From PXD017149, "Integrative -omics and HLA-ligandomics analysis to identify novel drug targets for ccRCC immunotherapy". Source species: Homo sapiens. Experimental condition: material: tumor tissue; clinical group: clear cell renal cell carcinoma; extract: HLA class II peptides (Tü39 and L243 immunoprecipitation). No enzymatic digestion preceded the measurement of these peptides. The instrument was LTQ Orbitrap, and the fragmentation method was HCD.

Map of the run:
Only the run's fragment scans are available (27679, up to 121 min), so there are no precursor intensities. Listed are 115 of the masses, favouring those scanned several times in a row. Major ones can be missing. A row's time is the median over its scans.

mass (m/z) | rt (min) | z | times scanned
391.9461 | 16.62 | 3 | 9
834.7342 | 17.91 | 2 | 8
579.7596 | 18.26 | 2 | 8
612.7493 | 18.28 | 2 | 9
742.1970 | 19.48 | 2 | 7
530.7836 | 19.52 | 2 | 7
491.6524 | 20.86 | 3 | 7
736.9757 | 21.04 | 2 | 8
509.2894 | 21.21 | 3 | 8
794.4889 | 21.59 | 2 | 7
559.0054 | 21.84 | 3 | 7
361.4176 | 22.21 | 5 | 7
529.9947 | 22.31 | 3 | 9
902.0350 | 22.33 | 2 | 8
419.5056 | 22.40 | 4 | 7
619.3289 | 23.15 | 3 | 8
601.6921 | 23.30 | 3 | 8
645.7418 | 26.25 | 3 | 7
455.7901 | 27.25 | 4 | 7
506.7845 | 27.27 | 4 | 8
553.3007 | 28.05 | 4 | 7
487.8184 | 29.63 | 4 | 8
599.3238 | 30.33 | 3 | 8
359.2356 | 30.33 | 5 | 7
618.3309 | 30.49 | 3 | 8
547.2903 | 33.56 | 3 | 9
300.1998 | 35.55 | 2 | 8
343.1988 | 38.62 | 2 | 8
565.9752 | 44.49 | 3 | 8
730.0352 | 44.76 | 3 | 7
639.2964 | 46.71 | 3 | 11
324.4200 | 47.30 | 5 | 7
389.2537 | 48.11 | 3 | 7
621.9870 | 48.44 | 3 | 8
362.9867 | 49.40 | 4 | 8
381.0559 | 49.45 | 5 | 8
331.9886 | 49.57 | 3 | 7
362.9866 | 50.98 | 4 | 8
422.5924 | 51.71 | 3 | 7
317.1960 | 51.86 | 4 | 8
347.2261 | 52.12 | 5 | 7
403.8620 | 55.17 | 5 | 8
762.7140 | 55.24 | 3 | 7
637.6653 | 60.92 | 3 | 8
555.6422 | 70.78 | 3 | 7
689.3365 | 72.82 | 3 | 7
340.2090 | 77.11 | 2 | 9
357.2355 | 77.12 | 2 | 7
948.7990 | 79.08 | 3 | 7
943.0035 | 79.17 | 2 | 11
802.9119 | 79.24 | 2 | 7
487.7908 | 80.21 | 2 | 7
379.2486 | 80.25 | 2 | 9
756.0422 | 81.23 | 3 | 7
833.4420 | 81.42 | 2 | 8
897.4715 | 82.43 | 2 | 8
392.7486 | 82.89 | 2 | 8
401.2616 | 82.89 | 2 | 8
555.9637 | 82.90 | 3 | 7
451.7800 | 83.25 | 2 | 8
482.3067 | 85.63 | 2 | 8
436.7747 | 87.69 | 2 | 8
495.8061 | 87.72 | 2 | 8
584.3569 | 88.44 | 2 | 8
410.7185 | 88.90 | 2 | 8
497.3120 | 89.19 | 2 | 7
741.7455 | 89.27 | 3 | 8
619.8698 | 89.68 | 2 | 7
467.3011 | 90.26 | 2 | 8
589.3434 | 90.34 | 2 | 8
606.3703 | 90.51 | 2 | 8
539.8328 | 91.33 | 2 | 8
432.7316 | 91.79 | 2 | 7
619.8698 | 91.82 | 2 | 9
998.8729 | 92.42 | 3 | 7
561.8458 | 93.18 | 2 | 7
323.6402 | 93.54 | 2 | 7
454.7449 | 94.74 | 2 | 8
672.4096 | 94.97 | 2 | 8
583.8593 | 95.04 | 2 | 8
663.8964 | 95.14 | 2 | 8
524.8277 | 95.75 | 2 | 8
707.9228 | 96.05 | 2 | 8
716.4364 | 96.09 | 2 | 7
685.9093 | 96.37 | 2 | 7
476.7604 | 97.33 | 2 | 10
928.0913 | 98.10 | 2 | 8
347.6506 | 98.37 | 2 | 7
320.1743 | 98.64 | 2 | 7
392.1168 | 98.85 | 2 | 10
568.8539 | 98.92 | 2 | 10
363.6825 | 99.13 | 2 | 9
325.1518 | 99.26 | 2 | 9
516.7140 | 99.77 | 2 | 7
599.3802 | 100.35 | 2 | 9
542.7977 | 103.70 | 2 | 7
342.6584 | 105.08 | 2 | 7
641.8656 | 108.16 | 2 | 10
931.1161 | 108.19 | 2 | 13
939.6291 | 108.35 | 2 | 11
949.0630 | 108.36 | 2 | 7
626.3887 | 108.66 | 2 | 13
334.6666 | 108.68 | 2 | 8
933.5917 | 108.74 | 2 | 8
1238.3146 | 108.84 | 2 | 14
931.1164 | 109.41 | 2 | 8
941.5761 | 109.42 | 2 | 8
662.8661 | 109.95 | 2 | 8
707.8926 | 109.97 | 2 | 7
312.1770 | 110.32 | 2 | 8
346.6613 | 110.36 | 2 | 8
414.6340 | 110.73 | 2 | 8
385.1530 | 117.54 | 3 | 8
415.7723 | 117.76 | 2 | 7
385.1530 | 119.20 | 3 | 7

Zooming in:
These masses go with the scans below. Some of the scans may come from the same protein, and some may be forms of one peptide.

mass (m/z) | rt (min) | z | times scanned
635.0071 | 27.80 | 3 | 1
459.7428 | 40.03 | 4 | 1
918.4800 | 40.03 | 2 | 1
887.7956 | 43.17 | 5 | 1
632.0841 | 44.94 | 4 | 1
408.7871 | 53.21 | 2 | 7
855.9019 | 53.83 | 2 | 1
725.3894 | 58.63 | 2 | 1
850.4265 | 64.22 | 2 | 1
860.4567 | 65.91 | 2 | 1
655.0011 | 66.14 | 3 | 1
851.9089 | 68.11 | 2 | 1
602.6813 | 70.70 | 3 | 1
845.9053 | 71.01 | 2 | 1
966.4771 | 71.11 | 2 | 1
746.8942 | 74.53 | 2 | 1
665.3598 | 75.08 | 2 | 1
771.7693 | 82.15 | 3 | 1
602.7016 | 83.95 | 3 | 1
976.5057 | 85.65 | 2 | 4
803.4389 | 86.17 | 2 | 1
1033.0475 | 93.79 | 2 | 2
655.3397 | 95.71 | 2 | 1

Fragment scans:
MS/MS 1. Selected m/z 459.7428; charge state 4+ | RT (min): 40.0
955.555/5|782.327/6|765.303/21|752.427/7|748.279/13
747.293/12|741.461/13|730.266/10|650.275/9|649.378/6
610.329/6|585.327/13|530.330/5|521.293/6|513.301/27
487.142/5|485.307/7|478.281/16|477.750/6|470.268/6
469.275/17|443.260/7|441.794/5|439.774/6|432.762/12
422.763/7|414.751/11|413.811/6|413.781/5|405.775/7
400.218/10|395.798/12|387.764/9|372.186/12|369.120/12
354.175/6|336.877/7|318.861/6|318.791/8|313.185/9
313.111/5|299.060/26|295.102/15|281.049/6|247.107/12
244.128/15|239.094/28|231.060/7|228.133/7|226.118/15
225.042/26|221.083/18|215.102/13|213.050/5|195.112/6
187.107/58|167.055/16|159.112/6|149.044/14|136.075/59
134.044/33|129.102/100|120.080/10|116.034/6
Annotation:
134.044,y(1)+
782.327,y(6)+
215.102,b(2)+
400.218,b(4)+
513.301,b(5)+
955.555,b(9)+
478.281,b(9)++
585.327,b(11)++
649.378,b(12)++
116.034,y(1)-H2O+
231.060,y(2)-NH3+
650.275,y(5)-NH3+
765.303,y(6)-NH3+
469.275,b(9)-H2O++
187.107,a(2)+
485.307,a(5)+
372.186,internal DKQ
443.260,internal KVQS
136.075,imm Y
Best candidate: DVKGIKVQSVDKQYND
Estimated confidence: secure, 99%
Source protein: Laminin subunit alpha-4 (LAMA4, Q16363)

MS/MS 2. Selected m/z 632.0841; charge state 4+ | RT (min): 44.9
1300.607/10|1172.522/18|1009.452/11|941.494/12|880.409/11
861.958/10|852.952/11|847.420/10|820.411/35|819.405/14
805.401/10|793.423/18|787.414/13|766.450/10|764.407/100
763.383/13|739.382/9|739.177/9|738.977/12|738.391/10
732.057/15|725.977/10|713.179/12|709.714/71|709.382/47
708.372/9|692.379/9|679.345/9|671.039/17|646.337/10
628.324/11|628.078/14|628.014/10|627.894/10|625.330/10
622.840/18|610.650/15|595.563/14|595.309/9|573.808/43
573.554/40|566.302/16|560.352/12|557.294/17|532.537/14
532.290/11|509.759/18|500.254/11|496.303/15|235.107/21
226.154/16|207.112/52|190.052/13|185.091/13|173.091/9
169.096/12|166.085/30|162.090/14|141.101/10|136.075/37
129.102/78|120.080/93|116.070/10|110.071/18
Annotation:
166.085,y(1)+
880.409,y(8)+
1009.452,y(9)+
1172.522,y(10)+
1300.607,y(11)+
763.383,y(13)++
820.411,y(14)++
708.372,y(18)+++
732.057,y(19)+++
764.407,y(20)+++
573.554,y(20)++++
793.423,y(21)+++
235.107,b(2)+
787.414,b(21)+++
207.112,a(2)+
120.080,imm F
136.075,imm Y
573.808,y(20)++++ 13C
Best candidate: FSPANKKLNPKKYEGGRELSDF
Estimated confidence: secure, 99%
Source protein: Protein disulfide-isomerase A3 (PDIA3, P30101)

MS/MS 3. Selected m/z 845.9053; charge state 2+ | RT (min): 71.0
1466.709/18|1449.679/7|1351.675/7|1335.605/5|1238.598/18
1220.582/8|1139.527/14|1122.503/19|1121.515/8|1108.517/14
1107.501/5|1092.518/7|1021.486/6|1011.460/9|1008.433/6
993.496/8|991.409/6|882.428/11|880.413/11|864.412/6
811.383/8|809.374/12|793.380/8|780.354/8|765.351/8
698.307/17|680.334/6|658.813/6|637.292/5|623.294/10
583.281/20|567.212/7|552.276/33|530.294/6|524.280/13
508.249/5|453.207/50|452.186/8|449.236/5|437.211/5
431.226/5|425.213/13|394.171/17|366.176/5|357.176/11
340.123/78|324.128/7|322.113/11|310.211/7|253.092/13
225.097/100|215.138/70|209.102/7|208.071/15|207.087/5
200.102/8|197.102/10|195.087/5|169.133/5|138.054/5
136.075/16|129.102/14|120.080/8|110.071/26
Annotation:
583.281,y(5)+
698.307,y(6)+
811.383,y(7)+
882.428,y(8)+
1139.527,y(10)+
1238.598,y(11)+
1351.675,y(12)+
1466.709,y(13)+
225.097,b(2)+
340.123,b(3)+
453.207,b(4)+
552.276,b(5)+
680.334,b(6)+
809.374,b(7)+
880.413,b(8)+
993.496,b(9)+
1108.517,b(10)+
623.294,b(11)++
658.813,b(12)++
780.354,b(14)++
357.176,y(3)-H2O+
793.380,y(7)-H2O+
864.412,y(8)-H2O+
1121.515,y(10)-H2O+
1122.503,y(10)-NH3+
1220.582,y(11)-H2O+
1449.679,y(13)-NH3+
207.087,b(2)-H2O+
322.113,b(3)-H2O+
197.102,a(2)+
425.213,a(4)+
524.280,a(5)+
200.102,internal AQ
209.102,internal HA
253.092,internal HD
324.128,internal DHA
366.176,internal HDL
437.211,internal AIDH
452.186,internal DHAQ
110.071,imm H
Best candidate: SHDLVQEAIDHAQDL
Estimated confidence: secure, 99%
Source protein: Laminin subunit alpha-4 (LAMA4, Q16363)

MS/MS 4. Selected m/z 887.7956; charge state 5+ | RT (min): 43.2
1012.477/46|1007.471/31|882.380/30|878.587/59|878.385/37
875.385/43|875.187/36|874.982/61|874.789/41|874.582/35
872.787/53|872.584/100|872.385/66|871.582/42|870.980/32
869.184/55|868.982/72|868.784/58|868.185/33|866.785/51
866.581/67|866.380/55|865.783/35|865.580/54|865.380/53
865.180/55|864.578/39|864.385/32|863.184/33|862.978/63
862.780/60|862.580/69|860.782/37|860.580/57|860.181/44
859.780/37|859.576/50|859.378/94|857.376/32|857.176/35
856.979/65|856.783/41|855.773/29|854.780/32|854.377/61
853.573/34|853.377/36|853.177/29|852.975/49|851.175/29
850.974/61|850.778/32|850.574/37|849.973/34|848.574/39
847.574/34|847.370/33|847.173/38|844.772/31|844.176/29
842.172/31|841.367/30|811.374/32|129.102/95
Annotation: no assignments
Best candidate: no confident match

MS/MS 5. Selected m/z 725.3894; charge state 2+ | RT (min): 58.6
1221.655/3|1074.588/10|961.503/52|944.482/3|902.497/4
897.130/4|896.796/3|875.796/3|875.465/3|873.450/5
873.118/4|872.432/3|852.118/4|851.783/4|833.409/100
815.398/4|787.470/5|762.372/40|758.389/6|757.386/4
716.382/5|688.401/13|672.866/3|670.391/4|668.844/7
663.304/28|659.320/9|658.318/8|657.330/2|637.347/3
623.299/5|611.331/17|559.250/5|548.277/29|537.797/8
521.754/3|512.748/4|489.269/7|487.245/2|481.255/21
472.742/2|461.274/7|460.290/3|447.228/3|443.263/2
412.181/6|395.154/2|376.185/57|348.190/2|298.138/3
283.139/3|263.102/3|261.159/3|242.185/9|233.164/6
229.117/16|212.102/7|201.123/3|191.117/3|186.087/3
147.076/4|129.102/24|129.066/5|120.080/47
Annotation:
447.228,y(4)+
548.277,y(5)+
663.304,y(6)+
762.372,y(7)+
833.409,y(8)+
961.503,y(9)+
481.255,y(9)++
1074.588,y(10)+
537.797,y(10)++
1221.655,y(11)+
611.331,y(11)++
668.844,y(12)++
229.117,b(2)+
376.185,b(3)+
489.269,b(4)+
688.401,b(6)+
787.470,b(7)+
902.497,b(8)+
637.347,b(11)++
672.866,b(12)++
815.398,y(8)-H2O+
944.482,y(9)-NH3+
472.742,y(9)-NH3++
670.391,b(6)-H2O+
201.123,a(2)+
348.190,a(3)+
461.274,a(4)+
716.382,parent-H2O++
233.164,internal FL-CO
242.185,internal LK
261.159,internal FL
263.102,internal DF
460.290,internal FLKA
120.080,imm F
Best candidate: LDFLKAVDTNRAS
Estimated confidence: secure, 99%
Source protein: Plexin domain-containing protein 2 (PLXDC2, Q6UX71)
Looks chimeric with: NPAEFVVNTSNAGAG, charge 2, m/z 724.34; its peaks: y(2)+ 147.076, b(2)+ 212.102, b(3)+ 283.139, b(4)+ 412.181, b(5)+ 559.250, b(6)+ 658.318, b(7)+ 757.386

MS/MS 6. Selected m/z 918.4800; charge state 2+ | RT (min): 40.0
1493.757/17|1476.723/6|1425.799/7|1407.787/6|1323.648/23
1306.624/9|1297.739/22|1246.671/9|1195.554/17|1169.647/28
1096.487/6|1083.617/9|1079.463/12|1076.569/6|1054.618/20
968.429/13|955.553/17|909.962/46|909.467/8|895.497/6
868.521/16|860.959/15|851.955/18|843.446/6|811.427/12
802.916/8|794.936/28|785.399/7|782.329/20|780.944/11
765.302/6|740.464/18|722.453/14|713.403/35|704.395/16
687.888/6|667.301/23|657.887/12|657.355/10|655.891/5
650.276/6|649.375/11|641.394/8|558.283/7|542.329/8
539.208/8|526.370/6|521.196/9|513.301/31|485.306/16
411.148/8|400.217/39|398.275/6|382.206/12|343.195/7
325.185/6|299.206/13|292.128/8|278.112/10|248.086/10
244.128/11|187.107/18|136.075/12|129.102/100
The same neutral mass as scan 1, in a different charge state and at about the same time. Shared peaks include scan 1's b(4)+, b(5)+, b(9)+, b(12)++ and y(6)+.
Annotation:
248.086,y(2)+
411.148,y(3)+
539.208,y(4)+
667.301,y(5)+
782.329,y(6)+
968.429,y(8)+
1096.487,y(9)+
1195.554,y(10)+
1323.648,y(11)+
1493.757,y(13)+
811.427,y(14)++
860.959,y(15)++
343.195,b(3)+
400.217,b(4)+
513.301,b(5)+
641.394,b(6)+
740.464,b(7)+
868.521,b(8)+
955.553,b(9)+
1054.618,b(10)+
1169.647,b(11)+
1297.739,b(12)+
649.375,b(12)++
1425.799,b(13)+
713.403,b(13)++
794.936,b(14)++
851.955,b(15)++
521.196,y(4)-H2O+
650.276,y(5)-NH3+
765.302,y(6)-NH3+
1079.463,y(9)-NH3+
1306.624,y(11)-NH3+
1476.723,y(13)-NH3+
802.916,y(14)-NH3++
325.185,b(3)-H2O+
382.206,b(4)-H2O+
722.453,b(7)-H2O+
1407.787,b(13)-H2O+
704.395,b(13)-H2O++
843.446,b(15)-NH3++
187.107,a(2)+
485.306,a(5)+
909.467,parent-H2O++
909.962,parent-NH3++
244.128,internal DK
278.112,internal YN
292.128,internal QY
299.206,internal KGI
398.275,internal VKGI
136.075,imm Y
Best candidate: DVKGIKVQSVDKQYND
Estimated confidence: secure, 99%
Source protein: Laminin subunit alpha-4 (LAMA4, Q16363)

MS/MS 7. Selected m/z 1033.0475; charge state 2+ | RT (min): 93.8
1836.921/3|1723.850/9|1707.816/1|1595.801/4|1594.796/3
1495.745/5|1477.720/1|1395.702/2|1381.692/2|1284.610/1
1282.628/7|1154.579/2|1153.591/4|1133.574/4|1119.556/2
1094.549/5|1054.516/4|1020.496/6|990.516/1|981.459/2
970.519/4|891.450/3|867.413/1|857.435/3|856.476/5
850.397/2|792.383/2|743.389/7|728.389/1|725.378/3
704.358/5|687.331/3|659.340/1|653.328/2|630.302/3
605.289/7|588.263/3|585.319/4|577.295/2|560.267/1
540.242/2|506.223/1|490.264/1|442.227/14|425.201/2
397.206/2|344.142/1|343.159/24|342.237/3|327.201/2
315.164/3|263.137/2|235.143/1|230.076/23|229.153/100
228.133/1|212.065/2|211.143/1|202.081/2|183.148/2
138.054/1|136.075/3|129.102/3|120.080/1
Annotation:
229.153,y(2)+
342.237,y(3)+
230.076,b(2)+
343.159,b(3)+
442.227,b(4)+
605.289,b(5)+
704.358,b(6)+
867.413,b(7)+
981.459,b(8)+
1094.549,b(9)+
1495.745,b(13)+
1594.796,b(14)+
1723.850,b(15)+
1836.921,b(16)+
211.143,y(2)-H2O+
212.065,b(2)-H2O+
425.201,b(4)-NH3+
588.263,b(5)-NH3+
687.331,b(6)-NH3+
850.397,b(7)-NH3+
1477.720,b(13)-H2O+
202.081,a(2)+
315.164,a(3)+
577.295,a(5)+
228.133,internal NL
235.143,internal VY-CO
263.137,internal VY
327.201,internal NLV
344.142,internal DVE
490.264,internal NLVY
540.242,internal YVYN
136.075,imm Y
1595.801,b(14)+ 13C
Best candidate: DNLVYVYNLGTKDVEIPL
Estimated confidence: secure, 99%
Source protein: Laminin subunit alpha-4 (LAMA4, Q16363)

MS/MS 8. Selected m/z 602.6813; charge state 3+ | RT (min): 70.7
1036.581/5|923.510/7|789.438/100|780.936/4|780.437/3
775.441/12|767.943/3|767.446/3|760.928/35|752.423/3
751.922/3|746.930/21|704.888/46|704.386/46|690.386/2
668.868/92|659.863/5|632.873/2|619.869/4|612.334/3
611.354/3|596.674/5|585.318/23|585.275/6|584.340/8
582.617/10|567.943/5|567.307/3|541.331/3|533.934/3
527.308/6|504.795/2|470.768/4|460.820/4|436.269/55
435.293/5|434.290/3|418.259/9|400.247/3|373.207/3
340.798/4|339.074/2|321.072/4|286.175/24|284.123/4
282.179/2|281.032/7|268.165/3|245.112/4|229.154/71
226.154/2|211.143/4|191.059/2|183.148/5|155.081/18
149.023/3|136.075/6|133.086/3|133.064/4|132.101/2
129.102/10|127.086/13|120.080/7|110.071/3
Annotation:
132.101,y(1)+
229.154,y(2)+
286.175,y(3)+
585.318,y(6)+
470.768,b(8)++
527.308,b(9)++
611.354,b(11)++
668.868,b(12)++
704.386,b(13)++
760.928,b(14)++
789.438,b(15)++
211.143,y(2)-H2O+
268.165,y(3)-H2O+
567.307,y(6)-H2O+
923.510,b(8)-NH3+
1036.581,b(9)-NH3+
659.863,b(12)-H2O++
751.922,b(14)-H2O++
780.437,b(15)-H2O++
596.674,parent-H2O+++
127.086,internal GP-CO
155.081,internal GP
282.179,internal LPA
284.123,internal PAD
704.888,b(13)++ 13C
752.423,b(14)-H2O++ 13C
780.936,b(15)-H2O++ 13C
Best candidate: LSRNRLAELPADALGPL
Estimated confidence: secure, 99%
Source protein: Insulin-like growth factor-binding protein complex acid labile subunit (IGFALS, P35858)

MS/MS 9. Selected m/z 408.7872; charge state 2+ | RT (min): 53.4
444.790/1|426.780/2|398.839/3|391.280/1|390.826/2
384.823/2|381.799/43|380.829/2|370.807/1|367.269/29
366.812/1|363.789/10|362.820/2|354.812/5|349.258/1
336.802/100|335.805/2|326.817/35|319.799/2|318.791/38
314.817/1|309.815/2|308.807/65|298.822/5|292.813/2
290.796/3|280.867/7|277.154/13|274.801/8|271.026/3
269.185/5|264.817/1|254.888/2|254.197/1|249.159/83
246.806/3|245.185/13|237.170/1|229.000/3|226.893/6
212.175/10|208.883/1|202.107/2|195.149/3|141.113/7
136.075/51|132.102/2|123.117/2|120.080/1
Annotation: no assignments
Best candidate: no reliable match

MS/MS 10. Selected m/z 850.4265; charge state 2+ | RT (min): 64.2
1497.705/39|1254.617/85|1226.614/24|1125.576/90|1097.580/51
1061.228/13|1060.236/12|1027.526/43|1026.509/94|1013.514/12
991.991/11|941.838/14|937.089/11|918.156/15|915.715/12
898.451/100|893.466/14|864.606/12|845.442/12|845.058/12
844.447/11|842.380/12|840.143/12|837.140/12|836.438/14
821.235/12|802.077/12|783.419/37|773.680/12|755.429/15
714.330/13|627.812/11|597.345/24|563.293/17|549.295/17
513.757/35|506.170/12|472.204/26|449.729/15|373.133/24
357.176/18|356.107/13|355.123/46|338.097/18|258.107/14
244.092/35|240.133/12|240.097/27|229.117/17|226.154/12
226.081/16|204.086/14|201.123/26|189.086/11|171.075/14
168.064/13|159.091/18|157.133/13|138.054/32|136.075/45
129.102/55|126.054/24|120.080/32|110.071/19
Annotation:
597.345,b(5)+
783.419,b(6)+
898.451,b(7)+
449.729,b(7)++
1026.509,b(8)+
513.757,b(8)++
1125.576,b(9)+
563.293,b(9)++
1254.617,b(10)+
627.812,b(10)++
1497.705,b(12)+
157.133,a(2)+
755.429,a(6)+
1097.580,a(9)+
355.123,internal EQD-H2O
357.176,internal QVE
373.133,internal EQD
472.204,internal DQVE
159.091,imm W
Best candidate: ALQRQWDQVEQDLA
Estimated confidence: secure, 99%
Source protein: N-acetylglucosamine-1-phosphotransferase subunit gamma (GNPTG, Q9UJJ9)

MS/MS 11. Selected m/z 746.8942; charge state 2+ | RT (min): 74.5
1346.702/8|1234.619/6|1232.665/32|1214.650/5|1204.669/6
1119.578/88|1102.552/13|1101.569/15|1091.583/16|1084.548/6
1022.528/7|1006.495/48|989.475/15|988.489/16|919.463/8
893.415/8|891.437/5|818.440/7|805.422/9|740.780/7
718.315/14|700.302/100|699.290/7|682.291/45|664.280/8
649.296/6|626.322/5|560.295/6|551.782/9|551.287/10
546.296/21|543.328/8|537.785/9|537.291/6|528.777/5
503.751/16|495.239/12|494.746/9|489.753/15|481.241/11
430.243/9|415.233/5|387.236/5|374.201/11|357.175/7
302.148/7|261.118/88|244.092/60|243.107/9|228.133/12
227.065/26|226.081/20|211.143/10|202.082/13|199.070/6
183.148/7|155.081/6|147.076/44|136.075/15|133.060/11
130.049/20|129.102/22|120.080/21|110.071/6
Annotation:
147.076,y(1)+
261.118,y(2)+
374.201,y(3)+
211.143,b(2)+
415.233,b(4)+
543.328,b(5)+
805.422,b(7)+
919.463,b(8)+
1006.495,b(9)+
503.751,b(9)++
1119.578,b(10)+
560.295,b(10)++
1232.665,b(11)+
1346.702,b(12)+
130.049,y(1)-NH3+
243.107,y(2)-H2O+
244.092,y(2)-NH3+
357.175,y(3)-NH3+
988.489,b(9)-H2O+
989.475,b(9)-NH3+
494.746,b(9)-H2O++
495.239,b(9)-NH3++
1101.569,b(10)-H2O+
1102.552,b(10)-NH3+
551.287,b(10)-H2O++
551.782,b(10)-NH3++
1214.650,b(11)-H2O+
183.148,a(2)+
387.236,a(4)+
1091.583,a(10)+
1204.669,a(11)+
155.081,internal PG
202.082,internal NS
228.133,internal IN
302.148,internal PGF
430.243,internal PGFK
120.080,imm F
Best candidate: IPGFKFDNSLINQ
Estimated confidence: secure, 99%
Source protein: Lysyl oxidase homolog 2 (LOXL2, Q9Y4K0)

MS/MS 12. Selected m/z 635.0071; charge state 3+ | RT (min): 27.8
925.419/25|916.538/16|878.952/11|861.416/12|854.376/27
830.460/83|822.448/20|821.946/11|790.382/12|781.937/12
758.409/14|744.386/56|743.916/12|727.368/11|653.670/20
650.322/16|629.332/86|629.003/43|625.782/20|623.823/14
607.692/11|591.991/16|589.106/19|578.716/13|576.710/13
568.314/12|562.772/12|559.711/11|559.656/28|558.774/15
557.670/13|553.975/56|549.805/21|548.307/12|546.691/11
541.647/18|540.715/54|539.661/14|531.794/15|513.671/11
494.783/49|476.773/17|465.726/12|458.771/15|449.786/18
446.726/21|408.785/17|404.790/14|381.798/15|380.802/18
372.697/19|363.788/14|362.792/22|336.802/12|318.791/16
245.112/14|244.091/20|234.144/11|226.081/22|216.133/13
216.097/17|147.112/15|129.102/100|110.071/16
Annotation:
147.112,y(1)+
234.144,y(2)+
744.386,y(7)+
372.697,y(7)++
781.937,y(14)++
830.460,y(15)++
553.975,y(15)+++
591.991,y(16)+++
244.091,b(2)+
878.952,b(16)++
129.102,y(1)-H2O+
216.133,y(2)-H2O+
821.946,y(15)-NH3++
226.081,b(2)-H2O+
216.097,a(2)+
629.003,parent-H2O+++
629.332,parent-NH3+++
822.448,y(15)-NH3++ 13C
Best candidate: ENPGVRYKSKPLDNASK
Estimated confidence: probable, 90%
Source protein: Syntaxin-binding protein 3 (STXBP3, O00186)

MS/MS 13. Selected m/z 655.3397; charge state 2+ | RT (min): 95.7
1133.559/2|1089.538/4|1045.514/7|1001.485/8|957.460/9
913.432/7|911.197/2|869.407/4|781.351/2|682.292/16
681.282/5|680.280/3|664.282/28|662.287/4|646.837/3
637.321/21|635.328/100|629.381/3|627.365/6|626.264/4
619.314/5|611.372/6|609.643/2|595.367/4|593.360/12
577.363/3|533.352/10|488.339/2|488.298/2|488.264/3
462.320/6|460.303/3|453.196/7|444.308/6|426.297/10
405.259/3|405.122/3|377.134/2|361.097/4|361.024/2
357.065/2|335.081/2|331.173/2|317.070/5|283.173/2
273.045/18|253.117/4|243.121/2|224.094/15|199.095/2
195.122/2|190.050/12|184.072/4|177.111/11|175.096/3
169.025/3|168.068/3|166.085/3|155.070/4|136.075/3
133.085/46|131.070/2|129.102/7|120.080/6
Annotation: no assignments
Best candidate: no confident match

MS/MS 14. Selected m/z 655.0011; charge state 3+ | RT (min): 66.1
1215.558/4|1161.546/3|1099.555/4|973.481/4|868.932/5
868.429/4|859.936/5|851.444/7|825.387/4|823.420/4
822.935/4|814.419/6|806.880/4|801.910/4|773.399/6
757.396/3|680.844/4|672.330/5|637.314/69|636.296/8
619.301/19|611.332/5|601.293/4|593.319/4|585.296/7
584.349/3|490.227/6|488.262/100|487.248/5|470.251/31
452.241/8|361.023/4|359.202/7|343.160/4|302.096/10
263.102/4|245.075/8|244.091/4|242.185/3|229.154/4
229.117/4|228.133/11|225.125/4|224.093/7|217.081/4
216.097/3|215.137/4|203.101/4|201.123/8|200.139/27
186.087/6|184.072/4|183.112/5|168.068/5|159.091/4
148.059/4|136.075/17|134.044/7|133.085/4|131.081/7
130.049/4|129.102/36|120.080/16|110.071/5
Annotation:
134.044,y(1)+
1161.546,y(11)+
680.844,y(13)++
868.429,y(16)++
228.133,b(2)+
343.160,b(3)+
490.227,b(4)+
773.399,b(14)++
822.935,b(15)++
851.444,b(16)++
244.091,y(2)-H2O+
245.075,y(2)-NH3+
302.096,y(3)-NH3+
1215.558,y(12)-NH3+
672.330,y(13)-NH3++
801.910,y(15)-H2O++
585.296,b(5)-H2O+
814.419,b(15)-NH3++
200.139,a(2)+
120.080,imm F
868.932,y(16)++ 13C
Best candidate: NLDFLKAVDTNRASVGQD
Estimated confidence: secure, 99%
Source protein: Plexin domain-containing protein 2 (PLXDC2, Q6UX71)

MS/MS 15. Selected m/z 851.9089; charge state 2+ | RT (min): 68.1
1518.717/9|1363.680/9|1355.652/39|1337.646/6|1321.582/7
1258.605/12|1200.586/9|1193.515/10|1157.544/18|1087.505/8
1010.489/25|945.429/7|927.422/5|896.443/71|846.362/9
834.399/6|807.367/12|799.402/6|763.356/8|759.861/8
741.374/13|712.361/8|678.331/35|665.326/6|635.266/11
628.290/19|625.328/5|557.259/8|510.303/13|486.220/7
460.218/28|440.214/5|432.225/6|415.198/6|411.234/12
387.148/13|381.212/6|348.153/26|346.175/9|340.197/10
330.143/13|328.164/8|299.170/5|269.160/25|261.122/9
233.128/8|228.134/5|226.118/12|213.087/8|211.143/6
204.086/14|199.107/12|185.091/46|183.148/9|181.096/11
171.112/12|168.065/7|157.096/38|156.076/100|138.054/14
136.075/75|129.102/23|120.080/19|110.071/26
Annotation:
156.076,y(1)+
269.160,y(2)+
340.197,y(3)+
411.234,y(4)+
510.303,y(5)+
625.328,y(6)+
712.361,y(7)+
799.402,y(8)+
896.443,y(9)+
1010.489,y(10)+
1157.544,y(11)+
1258.605,y(12)+
1355.652,y(13)+
678.331,y(13)++
1518.717,y(14)+
759.861,y(14)++
185.091,b(2)+
348.153,b(3)+
807.367,b(7)+
1193.515,b(11)+
1337.646,y(13)-H2O+
330.143,b(3)-H2O+
157.096,a(2)+
171.112,internal VA
181.096,internal PT-H2O
199.107,internal PT
233.128,internal PY-CO
261.122,internal PY
328.164,internal PTF-H2O
346.175,internal PTF
387.148,internal PSSD
460.218,internal PTFN
486.220,internal PSSDV
557.259,internal PSSDVA
110.071,imm H
120.080,imm F
136.075,imm Y
Best candidate: SPYPTFNPSSDVAALH
Estimated confidence: secure, 99%
Source protein: Annexin A1 (ANXA1, P04083)

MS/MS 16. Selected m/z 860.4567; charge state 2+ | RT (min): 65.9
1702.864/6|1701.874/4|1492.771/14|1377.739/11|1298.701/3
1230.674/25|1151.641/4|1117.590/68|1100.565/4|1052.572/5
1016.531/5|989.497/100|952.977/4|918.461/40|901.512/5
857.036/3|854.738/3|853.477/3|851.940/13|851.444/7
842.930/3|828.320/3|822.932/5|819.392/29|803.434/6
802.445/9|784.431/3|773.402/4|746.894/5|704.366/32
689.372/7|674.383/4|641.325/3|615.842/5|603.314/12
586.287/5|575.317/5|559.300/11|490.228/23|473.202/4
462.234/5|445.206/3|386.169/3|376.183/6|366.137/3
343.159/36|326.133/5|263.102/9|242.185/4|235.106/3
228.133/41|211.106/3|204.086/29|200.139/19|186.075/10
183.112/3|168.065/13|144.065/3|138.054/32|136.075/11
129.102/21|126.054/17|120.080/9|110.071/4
Relative to scan 14, this peptide measures about 243.08 Da lighter. Recurring here: scan 14's b(2)+, b(3)+, b(4)+, b(14)++ and b(15)++. Moved by the same mass, divided by the ion's charge: that scan's y(11)+ to 918.461 (y(9)+ here), y(16)++ to 746.894 (y(14)++ here).
Annotation:
704.366,y(7)+
819.392,y(8)+
918.461,y(9)+
989.497,y(10)+
1230.674,y(12)+
615.842,y(12)++
1377.739,y(13)+
689.372,y(13)++
1492.771,y(14)+
746.894,y(14)++
803.434,y(15)++
228.133,b(2)+
343.159,b(3)+
490.228,b(4)+
603.314,b(5)+
802.445,b(7)+
901.512,b(8)+
1016.531,b(9)+
1117.590,b(10)+
559.300,b(10)++
773.402,b(14)++
822.932,b(15)++
211.106,b(2)-NH3+
326.133,b(3)-NH3+
473.202,b(4)-NH3+
586.287,b(5)-NH3+
784.431,b(7)-H2O+
1100.565,b(10)-NH3+
200.139,a(2)+
462.234,a(4)+
575.317,a(5)+
851.444,parent-H2O++
851.940,parent-NH3++
235.106,internal DF-CO
242.185,internal LK
263.102,internal DF
376.183,internal LDF
120.080,imm F
Best candidate: NLDFLKAVDTNRASVG
Estimated confidence: secure, 99%
Source protein: Plexin domain-containing protein 2 (PLXDC2, Q6UX71)

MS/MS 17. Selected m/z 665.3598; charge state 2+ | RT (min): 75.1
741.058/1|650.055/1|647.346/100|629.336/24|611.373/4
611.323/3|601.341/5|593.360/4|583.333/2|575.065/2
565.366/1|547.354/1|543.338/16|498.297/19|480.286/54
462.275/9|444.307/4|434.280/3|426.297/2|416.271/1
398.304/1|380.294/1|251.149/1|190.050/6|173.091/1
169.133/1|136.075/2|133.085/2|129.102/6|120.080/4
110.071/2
Annotation: no assignments
Best candidate: unknown

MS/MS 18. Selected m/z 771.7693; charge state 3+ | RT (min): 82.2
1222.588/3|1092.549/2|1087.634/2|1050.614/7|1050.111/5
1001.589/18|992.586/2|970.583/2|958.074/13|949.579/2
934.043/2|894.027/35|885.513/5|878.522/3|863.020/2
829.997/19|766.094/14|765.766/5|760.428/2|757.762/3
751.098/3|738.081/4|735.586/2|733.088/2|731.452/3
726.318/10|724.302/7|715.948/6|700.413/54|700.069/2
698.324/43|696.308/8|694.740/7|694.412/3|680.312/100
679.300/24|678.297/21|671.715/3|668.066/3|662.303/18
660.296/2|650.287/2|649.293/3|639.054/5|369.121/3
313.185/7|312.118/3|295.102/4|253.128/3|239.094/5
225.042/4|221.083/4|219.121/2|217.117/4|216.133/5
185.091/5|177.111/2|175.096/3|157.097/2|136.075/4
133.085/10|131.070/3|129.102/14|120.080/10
Annotation:
217.117,y(2)+
715.948,y(12)++
829.997,y(14)++
894.027,y(15)++
958.074,y(16)++
1001.589,y(17)++
668.066,y(17)+++
1050.111,y(18)++
700.413,y(18)+++
312.118,b(3)+
885.513,y(15)-NH3++
992.586,y(17)-H2O++
765.766,parent-H2O+++
766.094,parent-NH3+++
313.185,internal PSK
120.080,imm F
1050.614,y(18)++ 13C
Best candidate: [+42.0106]-GDPSKQDILTIFKRLRSVPT
Estimated confidence: probable, 90%
Source protein: ADP-ribosylation factor GTPase-activating protein 3 (ARFGAP3, Q9NP61)

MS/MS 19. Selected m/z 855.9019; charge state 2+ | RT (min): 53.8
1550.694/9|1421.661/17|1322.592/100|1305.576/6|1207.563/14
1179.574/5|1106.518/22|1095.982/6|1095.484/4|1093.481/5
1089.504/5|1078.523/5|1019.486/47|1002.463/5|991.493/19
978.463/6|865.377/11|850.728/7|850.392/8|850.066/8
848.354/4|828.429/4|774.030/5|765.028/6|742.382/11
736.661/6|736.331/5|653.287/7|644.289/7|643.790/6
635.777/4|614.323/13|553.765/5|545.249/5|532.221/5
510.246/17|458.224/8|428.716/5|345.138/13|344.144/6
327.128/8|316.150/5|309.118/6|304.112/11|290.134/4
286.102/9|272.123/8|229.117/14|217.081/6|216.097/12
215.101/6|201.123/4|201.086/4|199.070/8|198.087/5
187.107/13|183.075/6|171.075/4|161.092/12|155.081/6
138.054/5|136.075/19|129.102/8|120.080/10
Annotation:
161.092,y(2)+
290.134,y(3)+
217.081,b(2)+
345.138,b(3)+
458.224,b(4)+
614.323,b(5)+
742.382,b(6)+
428.716,b(7)++
1019.486,b(8)+
510.246,b(8)++
1106.518,b(9)+
553.765,b(9)++
1207.563,b(10)+
1322.592,b(11)+
1421.661,b(12)+
1550.694,b(13)+
272.123,y(3)-H2O+
199.070,b(2)-H2O+
327.128,b(3)-H2O+
1002.463,b(8)-NH3+
545.249,b(9)-NH3++
1305.576,b(11)-NH3+
653.287,b(11)-NH3++
991.493,a(8)+
1078.523,a(9)+
1179.574,a(10)+
183.075,internal EA-H2O
187.107,internal DV-CO
198.087,internal SQ-H2O
201.086,internal EA
201.123,internal VE-CO
215.101,internal DV
216.097,internal SQ
229.117,internal VE
286.102,internal STD-H2O
304.112,internal STD
316.150,internal TDV
344.144,internal DVE
136.075,imm Y
Best candidate: [+42.0106]-SSQIRQNYSTDVEAA
Estimated confidence: secure, 99%
Source protein: Ferritin light chain (FTL, P02792)

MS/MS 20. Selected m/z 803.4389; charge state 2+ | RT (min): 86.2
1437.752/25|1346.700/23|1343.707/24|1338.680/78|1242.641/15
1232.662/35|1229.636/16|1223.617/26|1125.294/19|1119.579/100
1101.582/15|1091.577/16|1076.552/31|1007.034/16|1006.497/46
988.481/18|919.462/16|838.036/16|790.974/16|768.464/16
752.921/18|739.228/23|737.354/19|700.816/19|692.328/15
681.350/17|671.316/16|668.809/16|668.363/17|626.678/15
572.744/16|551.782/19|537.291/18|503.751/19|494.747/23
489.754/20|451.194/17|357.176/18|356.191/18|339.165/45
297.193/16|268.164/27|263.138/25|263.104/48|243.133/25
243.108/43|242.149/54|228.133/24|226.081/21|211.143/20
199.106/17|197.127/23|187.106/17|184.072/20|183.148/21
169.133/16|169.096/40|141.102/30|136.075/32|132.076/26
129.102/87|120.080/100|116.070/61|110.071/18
Compared with scan 11, this peptide measures about 113.09 Da heavier. Shared peaks include scan 11's b(2)+, b(8)+, b(9)+, b(9)++, b(10)+, b(11)+ and b(12)+.
Annotation:
211.143,b(2)+
268.164,b(3)+
919.462,b(8)+
1006.497,b(9)+
503.751,b(9)++
1119.579,b(10)+
1232.662,b(11)+
1346.700,b(12)+
242.149,y(2)-H2O+
243.133,y(2)-NH3+
356.191,y(3)-H2O+
357.176,y(3)-NH3+
988.481,b(9)-H2O+
494.747,b(9)-H2O++
551.782,b(10)-NH3++
183.148,a(2)+
1091.577,a(10)+
120.080,imm F
Best candidate: IPGFKFDNSLINQI
Estimated confidence: secure, 99%
Source protein: Lysyl oxidase homolog 2 (LOXL2, Q9Y4K0)

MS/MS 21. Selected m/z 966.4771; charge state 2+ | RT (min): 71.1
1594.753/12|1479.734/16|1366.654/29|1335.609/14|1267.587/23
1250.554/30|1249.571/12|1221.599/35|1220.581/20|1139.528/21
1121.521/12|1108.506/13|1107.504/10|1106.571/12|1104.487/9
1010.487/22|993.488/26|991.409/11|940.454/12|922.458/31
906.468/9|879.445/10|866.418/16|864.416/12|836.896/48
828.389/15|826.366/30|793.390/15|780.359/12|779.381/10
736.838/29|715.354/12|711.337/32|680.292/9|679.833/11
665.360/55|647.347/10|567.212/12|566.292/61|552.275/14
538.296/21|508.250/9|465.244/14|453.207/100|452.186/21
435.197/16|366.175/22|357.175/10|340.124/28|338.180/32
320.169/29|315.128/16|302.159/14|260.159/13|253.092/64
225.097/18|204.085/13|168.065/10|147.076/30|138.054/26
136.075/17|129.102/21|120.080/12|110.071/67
Annotation:
147.076,y(1)+
260.159,y(2)+
711.337,y(6)+
826.366,y(7)+
1010.487,y(9)+
1139.528,y(10)+
1267.587,y(11)+
1366.654,y(12)+
1479.734,y(13)+
1594.753,y(14)+
866.418,y(15)++
338.180,b(3)+
453.207,b(4)+
566.292,b(5)+
665.360,b(6)+
922.458,b(8)+
993.488,b(9)+
1106.571,b(10)+
1221.599,b(11)+
679.833,b(12)++
715.354,b(13)++
779.381,b(14)++
836.896,b(15)++
357.175,y(3)-H2O+
1121.521,y(10)-H2O+
1249.571,y(11)-H2O+
1250.554,y(11)-NH3+
320.169,b(3)-H2O+
435.197,b(4)-H2O+
647.347,b(6)-H2O+
828.389,b(15)-NH3++
538.296,a(5)+
225.097,internal SH
253.092,internal HD
315.128,internal AQD
340.124,internal SHD
366.175,internal HDL
452.186,internal DHAQ
465.244,internal HDLV
110.071,imm H
Best candidate: LSHDLVQEAIDHAQDLQ
Estimated confidence: secure, 99%
Source protein: Laminin subunit alpha-4 (LAMA4, Q16363)

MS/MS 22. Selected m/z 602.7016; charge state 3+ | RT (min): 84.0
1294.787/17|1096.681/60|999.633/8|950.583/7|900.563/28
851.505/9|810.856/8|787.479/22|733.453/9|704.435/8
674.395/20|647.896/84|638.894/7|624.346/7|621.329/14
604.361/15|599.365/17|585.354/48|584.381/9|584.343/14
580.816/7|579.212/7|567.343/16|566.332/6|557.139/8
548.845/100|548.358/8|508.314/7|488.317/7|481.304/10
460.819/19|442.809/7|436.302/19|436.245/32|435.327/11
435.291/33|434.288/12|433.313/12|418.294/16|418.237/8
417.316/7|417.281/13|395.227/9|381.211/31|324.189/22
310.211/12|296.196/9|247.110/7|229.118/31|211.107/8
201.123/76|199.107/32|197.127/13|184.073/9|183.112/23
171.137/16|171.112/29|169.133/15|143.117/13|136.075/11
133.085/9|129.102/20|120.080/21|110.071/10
Annotation:
488.317,y(4)+
674.395,y(5)+
787.479,y(6)+
900.563,y(7)+
999.633,y(8)+
1096.681,y(9)+
548.845,y(9)++
599.365,y(10)++
1294.787,y(11)+
647.896,y(11)++
704.435,y(12)++
229.118,b(2)+
129.102,y(1)-H2O+
638.894,y(11)-H2O++
211.107,b(2)-H2O+
324.189,b(3)-H2O+
381.211,b(4)-H2O+
201.123,a(2)+
143.117,internal IG-CO
169.133,internal PV-CO
171.112,internal IG
197.127,internal PV
199.107,internal PT
310.211,internal PVL
395.227,internal PTPV
508.314,internal PTPVL
Best candidate: EVIGIPTPVLIWNKVK
Estimated confidence: secure, 99%
Source protein: Insulin-like growth factor-binding protein 7 (IGFBP7, Q16270)

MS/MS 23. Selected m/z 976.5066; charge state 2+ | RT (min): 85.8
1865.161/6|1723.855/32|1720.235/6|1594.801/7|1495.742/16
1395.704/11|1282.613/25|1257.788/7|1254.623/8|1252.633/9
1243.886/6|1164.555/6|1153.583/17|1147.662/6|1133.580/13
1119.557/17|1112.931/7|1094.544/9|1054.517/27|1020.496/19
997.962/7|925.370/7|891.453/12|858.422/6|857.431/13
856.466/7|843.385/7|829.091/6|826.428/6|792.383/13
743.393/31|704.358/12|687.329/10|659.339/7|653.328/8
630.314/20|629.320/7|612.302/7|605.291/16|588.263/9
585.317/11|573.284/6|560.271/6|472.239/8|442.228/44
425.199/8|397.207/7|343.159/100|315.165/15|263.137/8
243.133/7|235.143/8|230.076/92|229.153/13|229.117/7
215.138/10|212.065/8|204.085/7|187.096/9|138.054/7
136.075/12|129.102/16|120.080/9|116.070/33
Against scan 7, the neutral mass is about 113.08 Da lighter. Recurring here: scan 7's b(3)+, b(4)+, b(5)+, b(6)+, b(9)+, b(13)+, b(14)+ and b(15)+. Moved by the same mass: scan 7's y(2)+ to 116.070 (y(1)+ here), y(3)+ to 229.153 (y(2)+ here).
Annotation:
116.070,y(1)+
229.153,y(2)+
230.076,b(2)+
343.159,b(3)+
442.228,b(4)+
605.291,b(5)+
704.358,b(6)+
1094.544,b(9)+
1495.742,b(13)+
1594.801,b(14)+
1723.855,b(15)+
212.065,b(2)-H2O+
425.199,b(4)-NH3+
588.263,b(5)-NH3+
687.329,b(6)-NH3+
315.165,a(3)+
215.138,internal EI-CO
229.117,internal VE
235.143,internal VY-CO
243.133,internal EI
263.137,internal VY
472.239,internal KDVE
136.075,imm Y
Best candidate: DNLVYVYNLGTKDVEIP
Estimated confidence: secure, 99%
Source protein: Laminin subunit alpha-4 (LAMA4, Q16363)

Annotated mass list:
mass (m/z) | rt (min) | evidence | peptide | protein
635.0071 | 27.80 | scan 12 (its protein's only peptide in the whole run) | ENPGVRYKSKPLDNASK | STXBP3 (rests on one peptide)
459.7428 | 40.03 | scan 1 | DVKGIKVQSVDKQYND | LAMA4
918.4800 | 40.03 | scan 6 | DVKGIKVQSVDKQYND | LAMA4
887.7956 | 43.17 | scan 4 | not assigned | -
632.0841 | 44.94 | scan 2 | FSPANKKLNPKKYEGGRELSDF | PDIA3
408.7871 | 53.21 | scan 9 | not assigned | -
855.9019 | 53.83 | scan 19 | [+42.0106]-SSQIRQNYSTDVEAA | FTL
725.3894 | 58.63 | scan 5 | LDFLKAVDTNRAS | PLXDC2
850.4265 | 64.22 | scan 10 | ALQRQWDQVEQDLA | GNPTG
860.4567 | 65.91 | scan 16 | NLDFLKAVDTNRASVG | PLXDC2
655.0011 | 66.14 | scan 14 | NLDFLKAVDTNRASVGQD | PLXDC2
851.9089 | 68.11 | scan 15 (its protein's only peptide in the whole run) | SPYPTFNPSSDVAALH | ANXA1 (rests on one peptide)
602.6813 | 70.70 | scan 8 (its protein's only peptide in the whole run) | LSRNRLAELPADALGPL | IGFALS (rests on one peptide)
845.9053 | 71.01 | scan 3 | SHDLVQEAIDHAQDL | LAMA4
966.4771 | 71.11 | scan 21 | LSHDLVQEAIDHAQDLQ | LAMA4
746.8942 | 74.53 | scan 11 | IPGFKFDNSLINQ | LOXL2
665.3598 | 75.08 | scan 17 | not assigned | -
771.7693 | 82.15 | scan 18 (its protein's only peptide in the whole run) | [+42.0106]-GDPSKQDILTIFKRLRSVPT | ARFGAP3 (rests on one peptide)
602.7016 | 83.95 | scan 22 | EVIGIPTPVLIWNKVK | IGFBP7
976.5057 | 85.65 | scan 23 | DNLVYVYNLGTKDVEIP | LAMA4
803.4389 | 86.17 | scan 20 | IPGFKFDNSLINQI | LOXL2
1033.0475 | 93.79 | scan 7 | DNLVYVYNLGTKDVEIPL | LAMA4
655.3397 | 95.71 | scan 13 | not assigned | -

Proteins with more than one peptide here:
- Scans 1, 3, 6, 7, 21 and 23: 5 peptides of Laminin subunit alpha-4 (LAMA4, Q16363). These scans cover residues 582-598, 902-919 and 1294-1309 of its 1823 residues.
- Scans 5, 14 and 16: 3 peptides of Plexin domain-containing protein 2 (PLXDC2, Q6UX71). These scans cover residues 68-85 of its 529 residues.
- Scans 11 and 20: 2 peptides of Lysyl oxidase homolog 2 (LOXL2, Q9Y4K0). These scans cover residues 163-176 of its 774 residues.